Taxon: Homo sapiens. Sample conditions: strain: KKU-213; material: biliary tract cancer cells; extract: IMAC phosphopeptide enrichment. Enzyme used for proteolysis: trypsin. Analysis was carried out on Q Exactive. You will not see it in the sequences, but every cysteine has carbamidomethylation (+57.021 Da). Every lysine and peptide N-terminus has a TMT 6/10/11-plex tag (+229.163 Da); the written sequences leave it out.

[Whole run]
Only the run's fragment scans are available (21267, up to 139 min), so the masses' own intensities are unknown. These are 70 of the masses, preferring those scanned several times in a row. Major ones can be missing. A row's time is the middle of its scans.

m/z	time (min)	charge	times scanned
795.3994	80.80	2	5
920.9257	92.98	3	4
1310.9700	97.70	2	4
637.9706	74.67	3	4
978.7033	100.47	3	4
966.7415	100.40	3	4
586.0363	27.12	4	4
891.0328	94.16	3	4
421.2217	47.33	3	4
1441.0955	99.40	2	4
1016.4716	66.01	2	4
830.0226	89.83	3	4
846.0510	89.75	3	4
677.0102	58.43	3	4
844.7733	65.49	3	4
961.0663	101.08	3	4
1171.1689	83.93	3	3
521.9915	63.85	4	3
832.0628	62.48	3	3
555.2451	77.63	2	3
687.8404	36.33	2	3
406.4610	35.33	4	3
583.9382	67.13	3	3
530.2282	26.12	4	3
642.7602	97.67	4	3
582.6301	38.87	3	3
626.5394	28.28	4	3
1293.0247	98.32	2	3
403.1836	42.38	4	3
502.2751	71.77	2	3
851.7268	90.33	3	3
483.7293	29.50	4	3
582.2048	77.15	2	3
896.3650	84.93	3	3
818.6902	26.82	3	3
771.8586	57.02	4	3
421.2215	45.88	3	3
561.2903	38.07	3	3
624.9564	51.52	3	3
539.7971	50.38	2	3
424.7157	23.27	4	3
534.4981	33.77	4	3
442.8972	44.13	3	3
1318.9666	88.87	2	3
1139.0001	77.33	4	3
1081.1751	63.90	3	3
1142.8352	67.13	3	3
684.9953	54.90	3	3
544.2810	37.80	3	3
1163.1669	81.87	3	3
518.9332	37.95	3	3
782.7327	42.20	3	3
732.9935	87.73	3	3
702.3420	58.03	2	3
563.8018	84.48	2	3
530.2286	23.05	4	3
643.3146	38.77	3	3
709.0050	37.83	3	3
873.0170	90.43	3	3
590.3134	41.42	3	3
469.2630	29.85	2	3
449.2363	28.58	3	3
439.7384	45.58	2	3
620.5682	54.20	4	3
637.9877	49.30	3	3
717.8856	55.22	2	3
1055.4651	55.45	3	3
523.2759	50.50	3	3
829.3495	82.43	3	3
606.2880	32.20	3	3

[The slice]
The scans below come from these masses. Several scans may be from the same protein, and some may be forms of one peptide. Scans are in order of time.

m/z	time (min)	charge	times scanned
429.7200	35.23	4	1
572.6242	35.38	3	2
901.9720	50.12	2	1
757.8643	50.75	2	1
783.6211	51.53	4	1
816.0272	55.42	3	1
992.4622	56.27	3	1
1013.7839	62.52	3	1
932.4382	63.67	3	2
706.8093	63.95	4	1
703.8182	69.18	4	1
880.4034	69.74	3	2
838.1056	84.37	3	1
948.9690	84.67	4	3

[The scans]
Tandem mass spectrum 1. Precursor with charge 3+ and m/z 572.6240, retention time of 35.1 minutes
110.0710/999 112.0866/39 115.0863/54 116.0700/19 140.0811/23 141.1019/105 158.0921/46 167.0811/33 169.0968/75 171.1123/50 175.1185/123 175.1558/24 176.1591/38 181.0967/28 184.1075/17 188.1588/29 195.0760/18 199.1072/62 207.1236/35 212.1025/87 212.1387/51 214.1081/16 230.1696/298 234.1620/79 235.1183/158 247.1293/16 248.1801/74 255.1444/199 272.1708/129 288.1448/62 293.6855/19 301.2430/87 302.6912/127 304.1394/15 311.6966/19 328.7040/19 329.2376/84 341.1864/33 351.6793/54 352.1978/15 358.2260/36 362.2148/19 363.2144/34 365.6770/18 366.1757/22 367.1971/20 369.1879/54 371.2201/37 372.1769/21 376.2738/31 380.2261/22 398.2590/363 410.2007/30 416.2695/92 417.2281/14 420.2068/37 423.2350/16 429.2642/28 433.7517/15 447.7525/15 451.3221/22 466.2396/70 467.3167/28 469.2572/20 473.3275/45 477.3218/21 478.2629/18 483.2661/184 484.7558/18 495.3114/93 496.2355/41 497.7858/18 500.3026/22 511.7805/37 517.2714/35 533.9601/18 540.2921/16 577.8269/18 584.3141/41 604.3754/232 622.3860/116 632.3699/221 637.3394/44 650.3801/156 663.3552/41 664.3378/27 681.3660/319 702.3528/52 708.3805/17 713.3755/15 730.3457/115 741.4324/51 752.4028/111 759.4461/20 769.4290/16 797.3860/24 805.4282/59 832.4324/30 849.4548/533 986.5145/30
Peak annotations: 175.1185 (y1 +R); 272.1708 (y2 +P); 483.2661 (y4 +PN); 584.3141 (y5 +T); 681.3660 (y6 +P); 341.1864 (y6²⁺); 752.4028 (y7 +A); 849.4548 (y8 +P); 986.5145 (y9 +H); 329.2376 (b1 +V); 496.2355 (b2 +S[Phospho]); 730.3457 (b4 +PH); 365.6770 (b4²⁺); 158.0921 (y1-NH3); 255.1444 (y2-NH3); 369.1879 (y3-NH3); 466.2396 (y4-NH3); 663.3552 (y6-H2O); 664.3378 (y6-NH3); 832.4324 (y8-NH3); 484.7558 (y9-H2O²⁺); 398.2590 (b2-H3PO4); 495.3114 (b3-H3PO4); 632.3699 (b4-H3PO4); 769.4290 (b5-H3PO4); 301.2430 (a1); 702.3528 (a4); 141.1019 (int. PA-CO); 169.0968 (int. PA); 171.1123 (int. PT-CO); 181.0967 (int. PT-H2O); 184.1075 (int. PN-CO); 199.1072 (int. PT); 207.1236 (int. PH-CO); 212.1025 (int. PN); 235.1183 (int. PH); 367.1971 (int. PAPT); 372.1769 (int. PHH); 410.2007 (int. PTPN); 110.0710 (Imm-H); 112.0866 (Imm-R-NH3); 230.1696 (whole tag)
Interpretation: VS[Phospho]PHHPAPTPNPR
Probability: 99%
Runners-up: n/a
From: Runt-related transcription factor 1 (RUNX1, Q01196)

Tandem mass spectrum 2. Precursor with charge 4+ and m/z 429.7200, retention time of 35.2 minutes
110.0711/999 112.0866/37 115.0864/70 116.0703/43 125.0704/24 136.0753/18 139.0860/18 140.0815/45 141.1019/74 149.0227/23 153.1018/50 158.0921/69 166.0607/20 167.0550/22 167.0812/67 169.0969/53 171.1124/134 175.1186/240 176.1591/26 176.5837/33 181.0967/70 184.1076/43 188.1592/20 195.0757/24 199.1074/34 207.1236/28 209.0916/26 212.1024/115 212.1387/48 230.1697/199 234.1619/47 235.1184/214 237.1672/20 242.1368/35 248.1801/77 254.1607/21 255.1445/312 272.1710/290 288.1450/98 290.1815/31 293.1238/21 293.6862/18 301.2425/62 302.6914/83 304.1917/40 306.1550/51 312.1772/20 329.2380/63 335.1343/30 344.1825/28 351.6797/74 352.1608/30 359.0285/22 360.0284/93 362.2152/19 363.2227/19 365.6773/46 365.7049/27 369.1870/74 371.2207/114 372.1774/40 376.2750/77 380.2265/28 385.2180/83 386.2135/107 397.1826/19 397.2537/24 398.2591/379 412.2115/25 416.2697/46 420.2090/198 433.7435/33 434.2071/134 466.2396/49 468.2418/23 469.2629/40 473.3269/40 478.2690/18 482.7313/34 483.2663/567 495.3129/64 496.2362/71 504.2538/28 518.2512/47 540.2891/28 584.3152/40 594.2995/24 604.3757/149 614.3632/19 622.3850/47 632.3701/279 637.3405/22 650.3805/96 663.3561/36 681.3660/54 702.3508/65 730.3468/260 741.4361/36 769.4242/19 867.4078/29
Same neutral mass as scan 1, at another charge and at about the same time. Shared peaks include that scan's b2, b4, b4²⁺, y1, y2, y4, y5 and y6.
Peak annotations: 175.1186 (y1 +R); 272.1710 (y2 +P); 386.2135 (y3 +N); 483.2663 (y4 +P); 242.1368 (y4²⁺); 584.3152 (y5 +T); 681.3660 (y6 +P); 329.2380 (b1 +V); 496.2362 (b2 +S[Phospho]); 730.3468 (b4 +PH); 365.6773 (b4²⁺); 867.4078 (b5 +H); 434.2071 (b5²⁺); 482.7313 (b6²⁺ +P); 518.2512 (b7²⁺ +A); 158.0921 (y1-NH3); 254.1607 (y2-H2O); 255.1445 (y2-NH3); 369.1870 (y3-NH3); 466.2396 (y4-NH3); 663.3561 (y6-H2O); 398.2591 (b2-H3PO4); 495.3129 (b3-H3PO4); 632.3701 (b4-H3PO4); 769.4242 (b5-H3PO4); 385.2180 (b5-H3PO4²⁺); 433.7435 (b6-H3PO4²⁺); 469.2629 (b7-H3PO4²⁺); 301.2425 (a1); 468.2418 (a2); 702.3508 (a4); 141.1019 (int. PA-CO); 169.0969 (int. PA); 171.1124 (int. PT-CO); 181.0967 (int. PT-H2O); 184.1076 (int. PN-CO); 199.1074 (int. PT); 207.1236 (int. PH-CO); 212.1024 (int. PN); 235.1184 (int. PH); 306.1550 (int. HPA); 372.1774 (int. PHH); 110.0711 (Imm-H); 112.0866 (Imm-R-NH3); 230.1697 (whole tag)
Interpretation: VS[Phospho]PHHPAPTPNPR
Probability: 99%
Runners-up: n/a
From: Runt-related transcription factor 1 (RUNX1, Q01196)

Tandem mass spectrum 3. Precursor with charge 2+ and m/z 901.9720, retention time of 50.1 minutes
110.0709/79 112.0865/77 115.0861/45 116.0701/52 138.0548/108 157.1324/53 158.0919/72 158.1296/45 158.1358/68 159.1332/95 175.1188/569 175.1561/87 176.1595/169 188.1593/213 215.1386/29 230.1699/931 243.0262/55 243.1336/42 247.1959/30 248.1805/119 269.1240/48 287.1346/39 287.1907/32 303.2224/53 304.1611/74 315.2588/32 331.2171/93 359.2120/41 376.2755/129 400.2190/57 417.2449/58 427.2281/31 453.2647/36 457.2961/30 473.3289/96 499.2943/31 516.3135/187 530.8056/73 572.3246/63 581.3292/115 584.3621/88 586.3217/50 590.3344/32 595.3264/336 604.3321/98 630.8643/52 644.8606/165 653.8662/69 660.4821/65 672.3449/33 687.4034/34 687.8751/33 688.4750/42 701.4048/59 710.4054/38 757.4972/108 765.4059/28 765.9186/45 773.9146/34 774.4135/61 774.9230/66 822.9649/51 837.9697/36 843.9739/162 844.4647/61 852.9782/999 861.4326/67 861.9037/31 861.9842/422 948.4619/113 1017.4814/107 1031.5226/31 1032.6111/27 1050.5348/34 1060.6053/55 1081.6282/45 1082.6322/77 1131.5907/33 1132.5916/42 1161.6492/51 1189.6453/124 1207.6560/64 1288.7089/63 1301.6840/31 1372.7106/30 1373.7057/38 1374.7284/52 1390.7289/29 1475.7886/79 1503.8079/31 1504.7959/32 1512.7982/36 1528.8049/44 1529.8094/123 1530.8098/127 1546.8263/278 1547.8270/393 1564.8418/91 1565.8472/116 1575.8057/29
Peak annotations: 175.1188 (y1 +R); 304.1611 (y2 +E); 417.2449 (y3 +L); 516.3135 (y4 +V); 861.4326 (y7 +SEE); 948.4619 (y8 +S); 331.2171 (b1 +T); 688.4750 (b2 +K); 158.0919 (y1-NH3); 287.1346 (y2-NH3); 400.2190 (y3-NH3); 1017.4814 (y9-H3PO4); 687.8751 (y10-H3PO4²⁺); 757.4972 (b3-H3PO4); 1060.6053 (b6-H3PO4); 530.8056 (b6-H3PO4²⁺); 1189.6453 (b7-H3PO4); 595.3264 (b7-H3PO4²⁺); 1288.7089 (b8-H3PO4); 644.8606 (b8-H3PO4²⁺); 701.4048 (b9-H3PO4²⁺); 765.9186 (b10-H3PO4²⁺); 303.2224 (a1); 660.4821 (a2); 852.9782 (p-H3PO4²⁺); 112.0865 (Imm-R-NH3); 230.1699 (whole tag)
Interpretation: TKS[Phospho]SSEEVLER
Probability: 98%
Runners-up: n/a
From: Sodium/hydrogen exchanger 7 (SLC9A7, Q96T83)

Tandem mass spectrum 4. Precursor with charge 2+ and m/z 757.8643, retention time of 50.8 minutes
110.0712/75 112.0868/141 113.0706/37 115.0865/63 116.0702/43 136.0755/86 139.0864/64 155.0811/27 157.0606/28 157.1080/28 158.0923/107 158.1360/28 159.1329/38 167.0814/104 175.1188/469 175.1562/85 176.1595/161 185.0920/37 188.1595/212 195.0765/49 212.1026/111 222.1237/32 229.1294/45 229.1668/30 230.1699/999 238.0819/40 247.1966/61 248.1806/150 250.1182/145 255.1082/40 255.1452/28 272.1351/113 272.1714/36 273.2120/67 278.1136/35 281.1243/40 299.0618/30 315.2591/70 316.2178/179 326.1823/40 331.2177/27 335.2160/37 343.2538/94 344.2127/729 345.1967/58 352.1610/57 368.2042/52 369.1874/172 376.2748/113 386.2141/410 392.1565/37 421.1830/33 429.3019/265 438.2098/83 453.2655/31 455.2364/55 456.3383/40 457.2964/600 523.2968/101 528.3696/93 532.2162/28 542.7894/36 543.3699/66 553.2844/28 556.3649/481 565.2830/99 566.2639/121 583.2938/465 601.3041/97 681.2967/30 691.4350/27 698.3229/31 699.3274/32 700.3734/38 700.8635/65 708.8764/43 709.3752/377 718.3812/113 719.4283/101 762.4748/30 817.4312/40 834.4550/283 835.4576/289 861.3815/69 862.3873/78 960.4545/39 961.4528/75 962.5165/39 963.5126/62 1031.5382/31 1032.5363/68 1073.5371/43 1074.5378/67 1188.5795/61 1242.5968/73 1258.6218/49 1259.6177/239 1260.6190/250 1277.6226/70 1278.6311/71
Peak annotations: 175.1188 (y1 +R); 386.2141 (y3 +PN); 344.2127 (b1 +N); 457.2964 (b2 +L); 556.3649 (b3 +V); 719.4283 (b4 +Y); 834.4550 (b5 +D); 962.5165 (b6 +Q); 157.1080 (y1-H2O); 158.0923 (y1-NH3); 272.1351 (y2-NH3); 368.2042 (y3-H2O); 369.1874 (y3-NH3); 455.2364 (y4-H3PO4); 583.2938 (y5-H3PO4); 698.3229 (y6-H3PO4); 861.3815 (y7-H3PO4); 960.4545 (y8-H3PO4); 1073.5371 (y9-H3PO4); 817.4312 (b5-NH3); 1031.5382 (b7-H3PO4); 316.2178 (a1); 429.3019 (a2); 528.3696 (a3); 691.4350 (a4); 708.8764 (p-H3PO4²⁺); 212.1026 (int. PN); 112.0868 (Imm-R-NH3); 136.0755 (Imm-Y); 230.1699 (whole tag); 835.4576 (b5 13C)
Interpretation: NLVYDQS[Phospho]PNR
Probability: 99%
Runners-up: n/a
From: Nuclear distribution protein nudE homolog 1 (NDE1, Q9NXR1)

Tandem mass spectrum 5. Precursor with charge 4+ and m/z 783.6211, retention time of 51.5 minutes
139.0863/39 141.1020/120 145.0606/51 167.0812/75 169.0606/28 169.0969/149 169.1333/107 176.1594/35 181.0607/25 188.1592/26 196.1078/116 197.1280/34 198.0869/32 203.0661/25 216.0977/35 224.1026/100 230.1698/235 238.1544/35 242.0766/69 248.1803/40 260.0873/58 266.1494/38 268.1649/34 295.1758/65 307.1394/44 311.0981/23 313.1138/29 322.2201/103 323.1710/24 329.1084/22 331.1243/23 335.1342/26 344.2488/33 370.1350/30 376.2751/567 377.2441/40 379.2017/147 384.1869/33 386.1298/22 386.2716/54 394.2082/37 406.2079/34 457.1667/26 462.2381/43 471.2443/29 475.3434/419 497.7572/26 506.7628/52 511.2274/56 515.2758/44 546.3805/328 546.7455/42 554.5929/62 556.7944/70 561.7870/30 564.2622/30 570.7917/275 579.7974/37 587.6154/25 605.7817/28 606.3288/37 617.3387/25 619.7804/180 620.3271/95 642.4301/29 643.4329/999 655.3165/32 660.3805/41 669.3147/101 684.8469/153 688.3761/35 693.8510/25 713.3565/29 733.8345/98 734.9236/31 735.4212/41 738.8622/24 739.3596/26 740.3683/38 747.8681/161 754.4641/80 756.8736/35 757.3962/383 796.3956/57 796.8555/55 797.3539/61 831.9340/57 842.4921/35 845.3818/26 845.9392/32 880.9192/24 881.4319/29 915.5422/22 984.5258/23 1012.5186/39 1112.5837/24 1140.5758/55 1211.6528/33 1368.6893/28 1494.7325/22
Peak annotations: 376.2751 (y1 +K); 475.3434 (y2 +V); 546.3805 (y3 +A); 643.4329 (y4 +P); 322.2201 (y4²⁺); 915.5422 (y7 +GSQ); 386.2716 (b1 +R); 617.3387 (b3 +AC); 688.3761 (b4 +A); 619.7804 (b9²⁺); 669.3147 (b10²⁺ +V); 733.8345 (b11²⁺ +E); 754.4641 (y5-NH3); 757.3962 (b5-H3PO4); 379.2017 (b5-H3PO4²⁺); 471.2443 (b7-H3PO4²⁺); 511.2274 (b7-H2O²⁺); 1012.5186 (b8-H3PO4); 506.7628 (b8-H3PO4²⁺); 546.7455 (b8-H2O²⁺); 1140.5758 (b9-H3PO4); 570.7917 (b9-H3PO4²⁺); 620.3271 (b10-H3PO4²⁺); 1368.6893 (b11-H3PO4); 684.8469 (b11-H3PO4²⁺); 713.3565 (b12-H3PO4²⁺); 796.8555 (b13-H3PO4²⁺); 845.3818 (b14-H3PO4²⁺); 660.3805 (a4); 141.1020 (int. PA-CO); 145.0606 (int. GS); 169.0969 (int. PA); 169.1333 (int. PV-CO); 197.1280 (int. PV); 198.0869 (int. SQ-H2O); 203.0661 (int. SD); 216.0977 (int. SQ); 242.0766 (int. GSD-H2O); 260.0873 (int. GSD); 268.1649 (int. PVA); 331.1243 (int. AGSD); 384.1869 (int. PSAQ); 230.1698 (whole tag); 797.3539 (b13-H3PO4²⁺ 13C)
Interpretation: RACAS[Phospho]PSAQVEGS[Phospho]PVAGSDGSQPAVK
Probability: 95%
Runners-up: n/a
From: Leucine-rich repeat and WD repeat-containing protein 1 (LRWD1, Q9UFC0)

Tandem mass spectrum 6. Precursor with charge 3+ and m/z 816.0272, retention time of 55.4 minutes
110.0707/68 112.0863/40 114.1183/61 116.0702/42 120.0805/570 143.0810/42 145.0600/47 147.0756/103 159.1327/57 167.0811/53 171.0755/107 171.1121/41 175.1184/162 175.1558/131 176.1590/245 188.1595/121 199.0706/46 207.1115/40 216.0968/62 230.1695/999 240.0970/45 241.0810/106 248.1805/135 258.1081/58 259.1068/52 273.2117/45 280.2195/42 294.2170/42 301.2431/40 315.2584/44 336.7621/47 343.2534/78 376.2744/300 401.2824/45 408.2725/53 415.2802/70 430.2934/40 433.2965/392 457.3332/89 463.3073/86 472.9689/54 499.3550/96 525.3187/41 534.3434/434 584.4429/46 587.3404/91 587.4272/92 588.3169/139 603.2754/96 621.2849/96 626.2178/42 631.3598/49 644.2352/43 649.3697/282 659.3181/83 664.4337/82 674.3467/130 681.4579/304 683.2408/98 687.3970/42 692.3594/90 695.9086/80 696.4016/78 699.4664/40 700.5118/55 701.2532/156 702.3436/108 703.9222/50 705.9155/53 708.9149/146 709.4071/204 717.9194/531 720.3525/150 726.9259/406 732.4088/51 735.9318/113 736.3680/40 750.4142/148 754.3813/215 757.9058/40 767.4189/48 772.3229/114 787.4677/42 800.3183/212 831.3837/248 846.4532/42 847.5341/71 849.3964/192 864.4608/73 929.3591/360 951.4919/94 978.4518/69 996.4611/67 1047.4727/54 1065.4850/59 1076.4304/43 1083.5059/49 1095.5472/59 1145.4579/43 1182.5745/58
Peak annotations: 376.2744 (y1 +K); 433.2965 (y2 +G); 534.3434 (y3 +T); 649.3697 (y4 +D); 750.4142 (y5 +T); 864.4608 (y6 +N); 951.4919 (y7 +S); 1095.5472 (y9 +GS); 1182.5745 (y10 +S); 644.2352 (b3 +S[Phospho]CS); 701.2532 (b4 +G); 800.3183 (b5 +V); 929.3591 (b6 +E); 1076.4304 (b7 +F); 631.3598 (y4-H2O); 732.4088 (y5-H2O); 846.4532 (y6-H2O); 626.2178 (b3-H2O); 603.2754 (b4-H3PO4); 683.2408 (b4-H2O); 702.3436 (b5-H3PO4); 831.3837 (b6-H3PO4); 978.4518 (b7-H3PO4); 1065.4850 (b8-H3PO4); 1145.4579 (b8-H2O); 772.3229 (a5); 120.0805 (Imm-F); 230.1695 (whole tag)
Interpretation: S[Phospho]CSGVEFSTSGSSNTDTGK
Probability: 75%
Runners-up: SCS[Phospho]GVEFSTSGSSNTDTGK (15%)
From: Non-selective voltage-gated ion channel VDAC2 (VDAC2, P45880)

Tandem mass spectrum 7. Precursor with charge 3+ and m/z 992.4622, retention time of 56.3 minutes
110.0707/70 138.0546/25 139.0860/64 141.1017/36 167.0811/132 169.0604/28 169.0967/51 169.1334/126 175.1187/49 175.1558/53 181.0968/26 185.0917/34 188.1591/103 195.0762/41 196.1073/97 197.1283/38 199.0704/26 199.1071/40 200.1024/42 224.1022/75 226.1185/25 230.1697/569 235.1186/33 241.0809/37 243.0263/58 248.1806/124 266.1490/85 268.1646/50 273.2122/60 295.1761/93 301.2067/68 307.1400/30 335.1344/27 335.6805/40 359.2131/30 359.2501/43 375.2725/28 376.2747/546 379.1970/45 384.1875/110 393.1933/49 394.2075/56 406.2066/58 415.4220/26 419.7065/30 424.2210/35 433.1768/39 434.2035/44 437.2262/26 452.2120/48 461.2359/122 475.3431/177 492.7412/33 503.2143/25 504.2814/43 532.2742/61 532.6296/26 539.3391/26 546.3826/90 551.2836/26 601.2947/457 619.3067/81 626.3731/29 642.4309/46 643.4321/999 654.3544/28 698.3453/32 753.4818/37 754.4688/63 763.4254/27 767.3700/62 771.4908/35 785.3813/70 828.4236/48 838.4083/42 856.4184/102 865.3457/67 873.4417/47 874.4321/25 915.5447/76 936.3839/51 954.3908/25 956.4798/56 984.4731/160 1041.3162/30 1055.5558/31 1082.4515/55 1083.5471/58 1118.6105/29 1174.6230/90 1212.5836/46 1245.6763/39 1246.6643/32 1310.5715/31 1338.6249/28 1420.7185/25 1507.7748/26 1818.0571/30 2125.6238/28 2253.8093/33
Relative to scan 5, the neutral mass is about 156.09 Da lighter. Recurring here: scan 5's y1, y2, y3, y4 and y7. Moved by the same mass: that scan's b4 to 532.2742 (b3 here).
Peak annotations: 376.2747 (y1 +K); 475.3431 (y2 +V); 546.3826 (y3 +A); 643.4321 (y4 +P); 771.4908 (y5 +Q); 915.5447 (y7 +GS); 1174.6230 (y10 +GSD); 301.2067 (b1 +A); 461.2359 (b2 +C); 532.2742 (b3 +A); 954.3908 (b7); 1082.4515 (b8 +Q); 1310.5715 (b10 +VE); 359.2501 (y1-NH3); 754.4688 (y5-NH3); 601.2947 (b4-H3PO4); 698.3453 (b5-H3PO4); 785.3813 (b6-H3PO4); 865.3457 (b6-H2O); 856.4184 (b7-H3PO4); 936.3839 (b7-H2O); 984.4731 (b8-H3PO4); 1083.5471 (b9-H3PO4); 1212.5836 (b10-H3PO4); 273.2122 (a1); 504.2814 (a3); 141.1017 (int. PA-CO); 167.0811 (int. PS-H2O); 169.0967 (int. PA); 169.1334 (int. PV-CO); 185.0917 (int. PS); 197.1283 (int. PV); 200.1024 (int. AQ); 226.1185 (int. QP); 268.1646 (int. PVA); 384.1875 (int. PSAQ); 230.1697 (whole tag)
Interpretation: ACAS[Phospho]PSAQVEGS[Phospho]PVAGSDGSQPAVK
Probability: 90%
Runners-up: ACASPS[Phospho]AQVEGS[Phospho]PVAGSDGSQPAVK (5%)
From: Leucine-rich repeat and WD repeat-containing protein 1 (LRWD1, Q9UFC0)

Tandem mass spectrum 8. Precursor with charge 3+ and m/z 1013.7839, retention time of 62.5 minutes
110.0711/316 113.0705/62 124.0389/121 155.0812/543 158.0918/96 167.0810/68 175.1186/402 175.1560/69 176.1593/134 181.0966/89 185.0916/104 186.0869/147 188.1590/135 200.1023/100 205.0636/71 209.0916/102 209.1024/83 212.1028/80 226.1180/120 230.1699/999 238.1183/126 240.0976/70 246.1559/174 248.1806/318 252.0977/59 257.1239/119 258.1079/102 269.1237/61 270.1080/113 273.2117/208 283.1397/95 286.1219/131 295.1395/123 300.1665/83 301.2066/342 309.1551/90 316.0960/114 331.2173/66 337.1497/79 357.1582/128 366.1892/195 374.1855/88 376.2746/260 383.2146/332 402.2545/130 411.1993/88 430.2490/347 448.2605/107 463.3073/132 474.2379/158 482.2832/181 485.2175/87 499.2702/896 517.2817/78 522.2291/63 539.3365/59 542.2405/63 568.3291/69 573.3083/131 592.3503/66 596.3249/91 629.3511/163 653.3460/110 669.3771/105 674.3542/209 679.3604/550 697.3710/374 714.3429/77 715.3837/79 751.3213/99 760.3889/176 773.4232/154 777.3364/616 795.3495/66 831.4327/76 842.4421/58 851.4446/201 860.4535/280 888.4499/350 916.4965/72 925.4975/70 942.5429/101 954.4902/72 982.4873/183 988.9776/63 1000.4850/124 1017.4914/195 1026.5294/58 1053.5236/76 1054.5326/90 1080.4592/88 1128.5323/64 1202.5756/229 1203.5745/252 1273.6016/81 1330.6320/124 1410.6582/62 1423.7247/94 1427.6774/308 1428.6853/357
Peak annotations: 175.1186 (y1 +R); 246.1559 (y2 +A); 383.2146 (y3 +H); 482.2832 (y4 +V); 629.3511 (y5 +F); 760.3889 (y6 +M); 831.4327 (y7 +A); 888.4499 (y8 +G); 1017.4914 (y9 +E); 1202.5756 (y11 +GQ); 1273.6016 (y12 +A); 1330.6320 (y13 +G); 1427.6774 (y14 +P); 714.3429 (y14²⁺); 301.2066 (b1 +A); 430.2490 (b2 +E); 795.3495 (b5 +S[Phospho]PT); 1080.4592 (b8 +PGM); 158.0918 (y1-NH3); 366.1892 (y3-NH3); 1128.5323 (y10-NH3); 1410.6582 (y14-NH3); 499.2702 (b3-H3PO4); 596.3249 (b4-H3PO4); 697.3710 (b5-H3PO4); 777.3364 (b5-H2O); 851.4446 (b7-H3PO4); 982.4873 (b8-H3PO4); 1053.5236 (b9-H3PO4); 273.2117 (a1); 402.2545 (a2); 155.0812 (int. PG); 186.0869 (int. QG); 200.1023 (int. AQ); 205.0636 (int. GM[Oxidation]); 209.1024 (int. HA); 226.1180 (int. PGA); 240.0976 (int. QE-H2O); 257.1239 (int. AQG); 258.1079 (int. QE); 283.1397 (int. PGAG); 286.1219 (int. PGM); 357.1582 (int. PGMA); 411.1993 (int. PGAGQ); 485.2175 (int. PGMAQ); 542.2405 (int. PGMAQG); 110.0711 (Imm-H); 230.1699 (whole tag); 1054.5326 (b9-H3PO4 13C); 1203.5745 (y11 13C); 1428.6853 (y14 13C)
Interpretation: AES[Phospho]PTPGMAQGM[Oxidation]EPGAGQEGAMFVHAR
Probability: 85%
Runners-up: AESPT[Phospho]PGMAQGM[Oxidation]EPGAGQEGAMFVHAR (15%)
From: Vacuolar fusion protein MON1 homolog A (MON1A, Q86VX9)

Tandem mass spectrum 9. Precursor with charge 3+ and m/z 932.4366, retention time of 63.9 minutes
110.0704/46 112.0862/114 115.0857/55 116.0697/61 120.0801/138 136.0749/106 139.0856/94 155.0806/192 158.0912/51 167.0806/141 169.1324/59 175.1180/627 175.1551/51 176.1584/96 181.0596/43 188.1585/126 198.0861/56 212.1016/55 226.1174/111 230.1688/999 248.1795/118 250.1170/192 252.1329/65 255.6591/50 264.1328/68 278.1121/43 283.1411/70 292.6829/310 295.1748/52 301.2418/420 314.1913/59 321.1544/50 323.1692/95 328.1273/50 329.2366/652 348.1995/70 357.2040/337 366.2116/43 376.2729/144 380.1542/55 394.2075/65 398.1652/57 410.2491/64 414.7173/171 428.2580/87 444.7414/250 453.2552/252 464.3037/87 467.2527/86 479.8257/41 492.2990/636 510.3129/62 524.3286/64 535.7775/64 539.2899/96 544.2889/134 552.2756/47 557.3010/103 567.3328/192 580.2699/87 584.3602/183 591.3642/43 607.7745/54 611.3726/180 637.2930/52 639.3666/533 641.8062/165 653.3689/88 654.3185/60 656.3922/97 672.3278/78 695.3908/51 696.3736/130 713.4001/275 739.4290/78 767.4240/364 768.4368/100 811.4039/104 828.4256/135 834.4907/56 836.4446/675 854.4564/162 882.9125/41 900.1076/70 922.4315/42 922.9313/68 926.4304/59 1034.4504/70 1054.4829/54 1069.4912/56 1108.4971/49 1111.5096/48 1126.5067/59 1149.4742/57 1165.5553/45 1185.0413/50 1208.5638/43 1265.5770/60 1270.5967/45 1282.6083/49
Peak annotations: 175.1180 (y1 +R); 584.3602 (y5); 292.6829 (y5²⁺); 713.4001 (y6 +E); 357.2040 (y6²⁺); 828.4256 (y7 +D); 414.7173 (y7²⁺); 1282.6083 (y13); 641.8062 (y13²⁺); 882.9125 (y19²⁺); 329.2366 (b1 +V); 492.2990 (b2 +Y); 639.3666 (b3 +F); 767.4240 (b4 +Q); 158.0912 (y1-NH3); 314.1913 (y2-NH3); 510.3129 (y4-NH3); 255.6591 (y4-NH3²⁺); 567.3328 (y5-NH3); 695.3908 (y6-H2O); 696.3736 (y6-NH3); 348.1995 (y6-H2O²⁺); 811.4039 (y7-NH3); 1054.4829 (y10-NH3); 1208.5638 (y12-NH3); 1265.5770 (y13-NH3); 922.4315 (y20-H2O²⁺); 922.9313 (y20-NH3²⁺); 1185.0413 (y24-H3PO4²⁺); 836.4446 (b5-H3PO4); 1111.5096 (b7-NH3); 301.2418 (a1); 464.3037 (a2); 611.3726 (a3); 739.4290 (a4); 926.4304 (p-H2O³⁺); 155.0806 (int. PG); 212.1016 (int. GPG); 226.1174 (int. PGA); 252.1329 (int. PPG); 323.1692 (int. PPGA); 394.2075 (int. PPGAA); 398.1652 (int. PGGAD); 410.2491 (int. GPVR); 112.0862 (Imm-R-NH3); 120.0801 (Imm-F); 136.0749 (Imm-Y); 230.1688 (whole tag)
Interpretation: VYFQS[Phospho]PPGAAGEGPGGADDEGPVRR
Probability: 90%
Runners-up: n/a
From: Protein phosphatase 1 regulatory subunit 14B (PPP1R14B, Q96C90)

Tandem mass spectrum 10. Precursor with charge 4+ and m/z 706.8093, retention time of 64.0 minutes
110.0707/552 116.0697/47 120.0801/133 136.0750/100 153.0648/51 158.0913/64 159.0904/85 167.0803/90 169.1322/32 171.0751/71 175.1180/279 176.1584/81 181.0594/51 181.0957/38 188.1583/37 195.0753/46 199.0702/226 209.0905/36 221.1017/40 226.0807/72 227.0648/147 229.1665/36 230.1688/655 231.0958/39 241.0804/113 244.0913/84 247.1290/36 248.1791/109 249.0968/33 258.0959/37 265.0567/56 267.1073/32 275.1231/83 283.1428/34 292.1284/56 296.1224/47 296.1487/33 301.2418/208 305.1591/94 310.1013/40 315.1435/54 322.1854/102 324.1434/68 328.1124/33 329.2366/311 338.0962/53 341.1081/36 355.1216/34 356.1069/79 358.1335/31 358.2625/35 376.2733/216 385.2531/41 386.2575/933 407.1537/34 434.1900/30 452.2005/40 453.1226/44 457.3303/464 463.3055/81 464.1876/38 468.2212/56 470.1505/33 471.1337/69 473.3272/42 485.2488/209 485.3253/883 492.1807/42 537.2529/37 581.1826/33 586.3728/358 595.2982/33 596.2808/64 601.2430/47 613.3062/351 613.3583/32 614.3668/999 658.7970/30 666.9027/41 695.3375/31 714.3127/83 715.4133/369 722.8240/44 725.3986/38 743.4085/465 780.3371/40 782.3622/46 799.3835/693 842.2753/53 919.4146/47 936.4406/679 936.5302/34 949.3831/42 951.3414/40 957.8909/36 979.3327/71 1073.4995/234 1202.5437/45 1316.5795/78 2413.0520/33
Peak annotations: 175.1180 (y1 +R); 322.1854 (y2 +F); 485.2488 (y3 +Y); 613.3062 (y4 +Q); 799.3835 (y5 +W); 936.4406 (y6 +H); 1073.4995 (y7 +H); 537.2529 (y7²⁺); 1202.5437 (y8 +E); 1316.5795 (y9 +N); 658.7970 (y9²⁺); 722.8240 (y10²⁺ +Q); 780.3371 (y11²⁺ +D); 329.2366 (b1 +V); 386.2575 (b2 +G); 485.3253 (b3 +V); 614.3668 (b4 +E); 743.4085 (b5 +E); 158.0913 (y1-NH3); 305.1591 (y2-NH3); 468.2212 (y3-NH3); 595.2982 (y4-H2O); 596.2808 (y4-NH3); 782.3622 (y5-NH3); 919.4146 (y6-NH3); 714.3127 (y10-NH3²⁺); 725.3986 (b5-H2O); 301.2418 (a1); 358.2625 (a2); 457.3303 (a3); 586.3728 (a4); 715.4133 (a5); 244.0913 (int. DQ); 247.1290 (int. HH-CO); 249.0968 (int. EH-H2O); 265.0567 (int. PS[Phospho]); 267.1073 (int. EH); 275.1231 (int. HH); 292.1284 (int. QY); 296.1487 (int. HW-CO); 315.1435 (int. WQ); 324.1434 (int. HW); 358.1335 (int. DQN); 452.2005 (int. HWQ); 110.0707 (Imm-H); 120.0801 (Imm-F); 136.0750 (Imm-Y); 159.0904 (Imm-W); 230.1688 (whole tag)
Interpretation: VGVEEPS[Phospho]EEDQNEHHWQYFR
Probability: 99%
Runners-up: n/a
From: Sodium/hydrogen exchanger 7 (SLC9A7, Q96T83)

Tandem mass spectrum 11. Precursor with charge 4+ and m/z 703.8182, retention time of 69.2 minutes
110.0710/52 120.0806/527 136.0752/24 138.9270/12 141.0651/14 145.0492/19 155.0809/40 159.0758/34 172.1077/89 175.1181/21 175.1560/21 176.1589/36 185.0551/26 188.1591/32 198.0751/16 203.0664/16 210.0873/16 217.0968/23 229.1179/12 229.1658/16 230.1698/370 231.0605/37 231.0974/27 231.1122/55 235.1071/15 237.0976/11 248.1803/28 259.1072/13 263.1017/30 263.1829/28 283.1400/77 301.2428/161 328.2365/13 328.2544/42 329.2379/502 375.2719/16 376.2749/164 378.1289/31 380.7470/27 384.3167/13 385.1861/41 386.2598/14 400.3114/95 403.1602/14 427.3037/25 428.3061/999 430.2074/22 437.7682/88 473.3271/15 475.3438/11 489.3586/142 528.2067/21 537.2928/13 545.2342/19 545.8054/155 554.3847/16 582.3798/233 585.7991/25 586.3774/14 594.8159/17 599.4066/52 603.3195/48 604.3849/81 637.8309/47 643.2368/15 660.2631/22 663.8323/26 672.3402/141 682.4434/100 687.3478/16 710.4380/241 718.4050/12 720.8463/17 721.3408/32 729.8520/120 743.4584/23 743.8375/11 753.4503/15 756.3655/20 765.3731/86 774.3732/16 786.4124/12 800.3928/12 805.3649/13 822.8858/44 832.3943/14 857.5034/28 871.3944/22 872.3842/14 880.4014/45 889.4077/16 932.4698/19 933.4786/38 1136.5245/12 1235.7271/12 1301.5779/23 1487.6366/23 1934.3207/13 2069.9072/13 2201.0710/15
Peak annotations: 376.2749 (y1 +K); 489.3586 (y2 +L); 604.3849 (y3 +D); 380.7470 (y4²⁺ +R); 437.7682 (y5²⁺ +N); 545.8054 (y7²⁺ +SE); 603.3195 (y8²⁺ +D); 329.2379 (b1 +V); 428.3061 (b2 +V); 582.3798 (b4 +PG); 710.4380 (b5 +Q); 857.5034 (b6 +F); 586.3774 (y3-H2O); 743.4584 (y4-NH3); 537.2928 (y7-NH3²⁺); 637.8309 (y9-H3PO4²⁺); 301.2428 (a1); 400.3114 (a2); 554.3847 (a4); 682.4434 (a5); 155.0809 (int. PG); 185.0551 (int. DS-H2O); 203.0664 (int. DS); 229.1179 (int. DL); 231.0605 (int. DD); 235.1071 (int. FD-CO); 263.1017 (int. FD); 283.1400 (int. PGQ); 378.1289 (int. FDD); 430.2074 (int. PGQF); 545.2342 (int. PGQFD); 660.2631 (int. PGQFDD); 120.0806 (Imm-F); 230.1698 (whole tag)
Interpretation: VVPGQFDDADS[Phospho]S[Phospho]DSENRDLK
Probability: 99%
Runners-up: n/a
From: Serine/threonine-protein kinase RIO1 (RIOK1, Q9BRS2)

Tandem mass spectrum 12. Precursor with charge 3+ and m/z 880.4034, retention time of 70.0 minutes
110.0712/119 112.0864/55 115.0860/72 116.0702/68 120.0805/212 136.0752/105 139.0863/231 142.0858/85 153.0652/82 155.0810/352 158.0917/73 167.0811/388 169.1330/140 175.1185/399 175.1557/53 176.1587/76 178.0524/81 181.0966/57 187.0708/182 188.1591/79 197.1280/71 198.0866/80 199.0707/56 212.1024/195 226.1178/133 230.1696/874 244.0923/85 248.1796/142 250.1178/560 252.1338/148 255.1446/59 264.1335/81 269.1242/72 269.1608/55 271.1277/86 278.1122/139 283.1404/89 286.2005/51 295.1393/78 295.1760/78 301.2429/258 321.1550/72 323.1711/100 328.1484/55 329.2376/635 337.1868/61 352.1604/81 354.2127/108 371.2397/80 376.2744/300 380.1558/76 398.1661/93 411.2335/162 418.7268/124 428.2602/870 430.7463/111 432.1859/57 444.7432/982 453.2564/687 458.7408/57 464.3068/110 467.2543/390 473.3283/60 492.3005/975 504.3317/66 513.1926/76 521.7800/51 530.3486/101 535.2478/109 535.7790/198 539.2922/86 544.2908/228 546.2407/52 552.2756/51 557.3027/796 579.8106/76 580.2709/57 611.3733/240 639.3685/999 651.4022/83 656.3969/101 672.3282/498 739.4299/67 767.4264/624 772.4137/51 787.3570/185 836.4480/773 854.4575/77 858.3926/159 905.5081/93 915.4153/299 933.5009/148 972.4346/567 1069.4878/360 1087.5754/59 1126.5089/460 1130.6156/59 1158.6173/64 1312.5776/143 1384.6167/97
Against scan 9, the neutral mass is about 156.10 Da lighter. Recurring here: that scan's b1, b2, b3, b4 and y1. Moved by the same mass: scan 9's y5 to 428.2602 (y4 here), y6 to 557.3027 (y5 here), y7 to 672.3282 (y6 here), y13 to 1126.5089 (y12 here).
Peak annotations: 175.1185 (y1 +R); 371.2397 (y3 +PV); 428.2602 (y4 +G); 557.3027 (y5 +E); 672.3282 (y6 +D); 787.3570 (y7 +D); 858.3926 (y8 +A); 915.4153 (y9 +G); 972.4346 (y10 +G); 1069.4878 (y11 +P); 535.2478 (y11²⁺); 1126.5089 (y12 +G); 1312.5776 (y14 +GE); 329.2376 (b1 +V); 492.3005 (b2 +Y); 639.3685 (b3 +F); 767.4264 (b4 +Q); 158.0917 (y1-NH3); 354.2127 (y3-NH3); 411.2335 (y4-NH3); 539.2922 (y5-H2O); 836.4480 (b5-H3PO4); 933.5009 (b6-H3PO4); 1087.5754 (b8-H3PO4); 1158.6173 (b9-H3PO4); 301.2429 (a1); 464.3068 (a2); 611.3733 (a3); 739.4299 (a4); 155.0810 (int. PG); 169.1330 (int. PV-CO); 187.0708 (int. GE); 197.1280 (int. PV); 212.1024 (int. GPG); 226.1178 (int. PGA); 244.0923 (int. GEG); 252.1338 (int. PPG); 269.1242 (int. GPGG); 283.1404 (int. PGGA); 323.1711 (int. PPGA); 398.1661 (int. PGGAD); 513.1926 (int. PGGADD); 112.0864 (Imm-R-NH3); 120.0805 (Imm-F); 136.0752 (Imm-Y); 230.1696 (whole tag)
Interpretation: VYFQS[Phospho]PPGAAGEGPGGADDEGPVR
Probability: 99%
Runners-up: n/a
From: Protein phosphatase 1 regulatory subunit 14B (PPP1R14B, Q96C90)

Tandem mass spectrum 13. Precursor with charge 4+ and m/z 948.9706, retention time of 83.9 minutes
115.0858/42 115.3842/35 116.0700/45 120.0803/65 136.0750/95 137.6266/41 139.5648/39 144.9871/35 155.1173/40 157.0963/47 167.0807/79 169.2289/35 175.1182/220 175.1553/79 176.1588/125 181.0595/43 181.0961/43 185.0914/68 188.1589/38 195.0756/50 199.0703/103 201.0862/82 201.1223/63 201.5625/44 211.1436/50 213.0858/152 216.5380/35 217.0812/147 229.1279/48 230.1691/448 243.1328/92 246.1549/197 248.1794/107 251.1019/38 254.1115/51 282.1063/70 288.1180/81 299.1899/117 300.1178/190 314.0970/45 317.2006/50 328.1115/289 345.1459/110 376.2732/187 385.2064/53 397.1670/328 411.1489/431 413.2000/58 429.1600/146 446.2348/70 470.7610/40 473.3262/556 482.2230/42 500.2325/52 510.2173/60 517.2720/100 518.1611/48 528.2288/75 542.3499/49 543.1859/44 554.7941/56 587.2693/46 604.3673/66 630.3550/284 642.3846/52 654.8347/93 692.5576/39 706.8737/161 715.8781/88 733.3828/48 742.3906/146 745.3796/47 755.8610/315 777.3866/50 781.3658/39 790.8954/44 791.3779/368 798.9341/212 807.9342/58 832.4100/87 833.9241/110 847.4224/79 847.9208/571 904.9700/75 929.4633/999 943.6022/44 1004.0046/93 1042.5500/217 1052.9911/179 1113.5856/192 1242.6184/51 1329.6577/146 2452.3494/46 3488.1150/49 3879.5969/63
Peak annotations: 175.1182 (y1 +R); 246.1549 (y2 +A); 446.2348 (y4 +AE); 517.2720 (y5 +A); 630.3550 (y6 +I); 745.3796 (y7 +D); 832.4100 (y8 +S); 929.4633 (y9 +P); 1042.5500 (y10 +L); 1113.5856 (y11 +A); 1242.6184 (y12 +E); 1329.6577 (y13 +S); 397.1670 (b1 +S[Phospho]); 554.7941 (b6²⁺); 654.8347 (b8²⁺ +AE); 755.8610 (b10²⁺ +SD); 791.3779 (b11²⁺ +A); 847.9208 (b12²⁺ +L); 229.1279 (y2-NH3); 777.3866 (y15-H2O²⁺); 706.8737 (b10-H3PO4²⁺); 742.3906 (b11-H3PO4²⁺); 798.9341 (b12-H3PO4²⁺); 904.9700 (b14-H3PO4²⁺); 1052.9911 (b16-H2O²⁺); 157.0963 (int. PS-CO); 167.0807 (int. PS-H2O); 185.0914 (int. PS); 199.0703 (int. ES-H2O); 201.0862 (int. AE); 201.1223 (int. TV); 211.1436 (int. LP); 213.0858 (int. PD); 217.0812 (int. ES); 243.1328 (int. IE); 282.1063 (int. PSD-H2O); 288.1180 (int. AES); 300.1178 (int. PSD); 328.1115 (int. PDD); 385.2064 (int. IAAE); 413.2000 (int. LPSD); 429.1600 (int. PDDT); 528.2288 (int. PDDTV); 230.1691 (whole tag)
Interpretation: S[Phospho]PGKAEAESDALPDDTVIESEALPSDIAAEAR
Probability: 99%
Runners-up: n/a
From: ATP-dependent RNA helicase DDX24 (DDX24, Q9GZR7)

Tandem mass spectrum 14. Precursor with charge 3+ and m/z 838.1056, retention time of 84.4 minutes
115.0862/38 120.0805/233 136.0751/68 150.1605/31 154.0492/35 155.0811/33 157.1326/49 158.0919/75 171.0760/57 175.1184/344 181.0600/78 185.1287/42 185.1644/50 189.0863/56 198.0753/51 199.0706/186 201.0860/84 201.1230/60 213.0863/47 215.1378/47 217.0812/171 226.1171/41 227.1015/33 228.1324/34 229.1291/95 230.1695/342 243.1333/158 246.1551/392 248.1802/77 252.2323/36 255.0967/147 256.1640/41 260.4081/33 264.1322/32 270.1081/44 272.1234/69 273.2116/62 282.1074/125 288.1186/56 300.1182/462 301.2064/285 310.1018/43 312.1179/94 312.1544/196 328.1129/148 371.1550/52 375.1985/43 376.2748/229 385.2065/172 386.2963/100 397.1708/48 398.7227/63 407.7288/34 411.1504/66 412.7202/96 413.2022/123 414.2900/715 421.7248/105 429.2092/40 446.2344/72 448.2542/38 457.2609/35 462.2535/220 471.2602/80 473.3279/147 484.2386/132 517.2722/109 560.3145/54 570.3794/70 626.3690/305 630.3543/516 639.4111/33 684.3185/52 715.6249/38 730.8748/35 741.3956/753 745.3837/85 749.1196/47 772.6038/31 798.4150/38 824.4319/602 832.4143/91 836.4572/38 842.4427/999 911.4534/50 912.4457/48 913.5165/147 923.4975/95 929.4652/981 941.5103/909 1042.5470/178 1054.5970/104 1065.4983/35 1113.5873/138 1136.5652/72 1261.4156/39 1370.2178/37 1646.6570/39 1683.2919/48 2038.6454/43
Against scan 13, this peptide measures about 1280.56 Da lighter. The peaks in common include that scan's y4, y5, y6, y7, y8, y9, y10 and y11.
Peak annotations: 175.1184 (y1 +R); 246.1551 (y2 +A); 375.1985 (y3 +E); 446.2344 (y4 +A); 517.2722 (y5 +A); 630.3543 (y6 +I); 745.3837 (y7 +D); 832.4143 (y8 +S); 929.4652 (y9 +P); 1042.5470 (y10 +L); 1113.5873 (y11 +A); 301.2064 (b1 +A); 414.2900 (b2 +L); 626.3690 (b4 +PD); 741.3956 (b5 +D); 842.4427 (b6 +T); 941.5103 (b7 +V); 1054.5970 (b8 +I); 158.0919 (y1-NH3); 229.1291 (y2-NH3); 429.2092 (y4-NH3); 911.4534 (y9-H2O); 912.4457 (y9-NH3); 824.4319 (b6-H2O); 923.4975 (b7-H2O); 273.2116 (a1); 386.2963 (a2); 913.5165 (a7); 157.1326 (int. AL-CO); 185.1287 (int. AL); 189.0863 (int. DT-CO); 199.0706 (int. DT-H2O); 201.0860 (int. EA); 201.1230 (int. TV); 213.0863 (int. PD); 215.1378 (int. IE-CO); 217.0812 (int. DT); 243.1333 (int. IE); 256.1640 (int. IAA); 270.1081 (int. SEA-H2O); 272.1234 (int. AAE); 282.1074 (int. PSD-H2O); 288.1186 (int. SEA); 300.1182 (int. PSD); 328.1129 (int. PDD); 385.2065 (int. IAAE); 413.2022 (int. LPSD); 484.2386 (int. PSDIA); 230.1695 (whole tag)
Interpretation: ALPDDTVIESEALPSDIAAEAR
Probability: 99%
Runners-up: n/a
From: ATP-dependent RNA helicase DDX24 (DDX24, Q9GZR7)

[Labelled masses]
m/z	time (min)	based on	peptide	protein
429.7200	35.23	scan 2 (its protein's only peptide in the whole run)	VS[Phospho]PHHPAPTPNPR	RUNX1 (rests on one peptide)
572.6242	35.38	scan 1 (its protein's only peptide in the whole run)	VS[Phospho]PHHPAPTPNPR	RUNX1 (rests on one peptide)
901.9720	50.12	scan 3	TKS[Phospho]SSEEVLER	SLC9A7
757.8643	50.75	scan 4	NLVYDQS[Phospho]PNR	NDE1
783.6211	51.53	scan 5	RACAS[Phospho]PSAQVEGS[Phospho]PVAGSDGSQPAVK	LRWD1
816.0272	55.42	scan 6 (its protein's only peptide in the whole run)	S[Phospho]CSGVEFSTSGSSNTDTGK (site uncertain)	VDAC2 (rests on one peptide)
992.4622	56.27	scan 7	ACAS[Phospho]PSAQVEGS[Phospho]PVAGSDGSQPAVK (site uncertain)	LRWD1
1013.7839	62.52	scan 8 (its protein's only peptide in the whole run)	AES[Phospho]PTPGMAQGM[Oxidation]EPGAGQEGAMFVHAR (site uncertain)	MON1A (rests on one peptide)
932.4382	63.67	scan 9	VYFQS[Phospho]PPGAAGEGPGGADDEGPVRR	PPP1R14B
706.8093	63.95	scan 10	VGVEEPS[Phospho]EEDQNEHHWQYFR	SLC9A7
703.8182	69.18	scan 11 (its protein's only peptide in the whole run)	VVPGQFDDADS[Phospho]S[Phospho]DSENRDLK	RIOK1 (rests on one peptide)
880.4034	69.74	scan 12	VYFQS[Phospho]PPGAAGEGPGGADDEGPVR	PPP1R14B
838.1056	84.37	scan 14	ALPDDTVIESEALPSDIAAEAR	DDX24
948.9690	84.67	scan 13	S[Phospho]PGKAEAESDALPDDTVIESEALPSDIAAEAR	DDX24

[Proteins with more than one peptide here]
- Scans 3 and 10: 2 peptides of Sodium/hydrogen exchanger 7 (SLC9A7, Q96T83). These scans cover residues 539-558 and 691-701 of its 725 residues.
- Scans 5 and 7: 2 peptides of Leucine-rich repeat and WD repeat-containing protein 1 (LRWD1, Q9UFC0). These scans cover residues 247-272 of its 647 residues.
- Scans 9 and 12: 2 peptides of Protein phosphatase 1 regulatory subunit 14B (PPP1R14B, Q96C90). These scans cover residues 28-52 of its 147 residues.
- Scans 13 and 14: 2 peptides of ATP-dependent RNA helicase DDX24 (DDX24, Q9GZR7). These scans cover residues 287-318 of its 859 residues.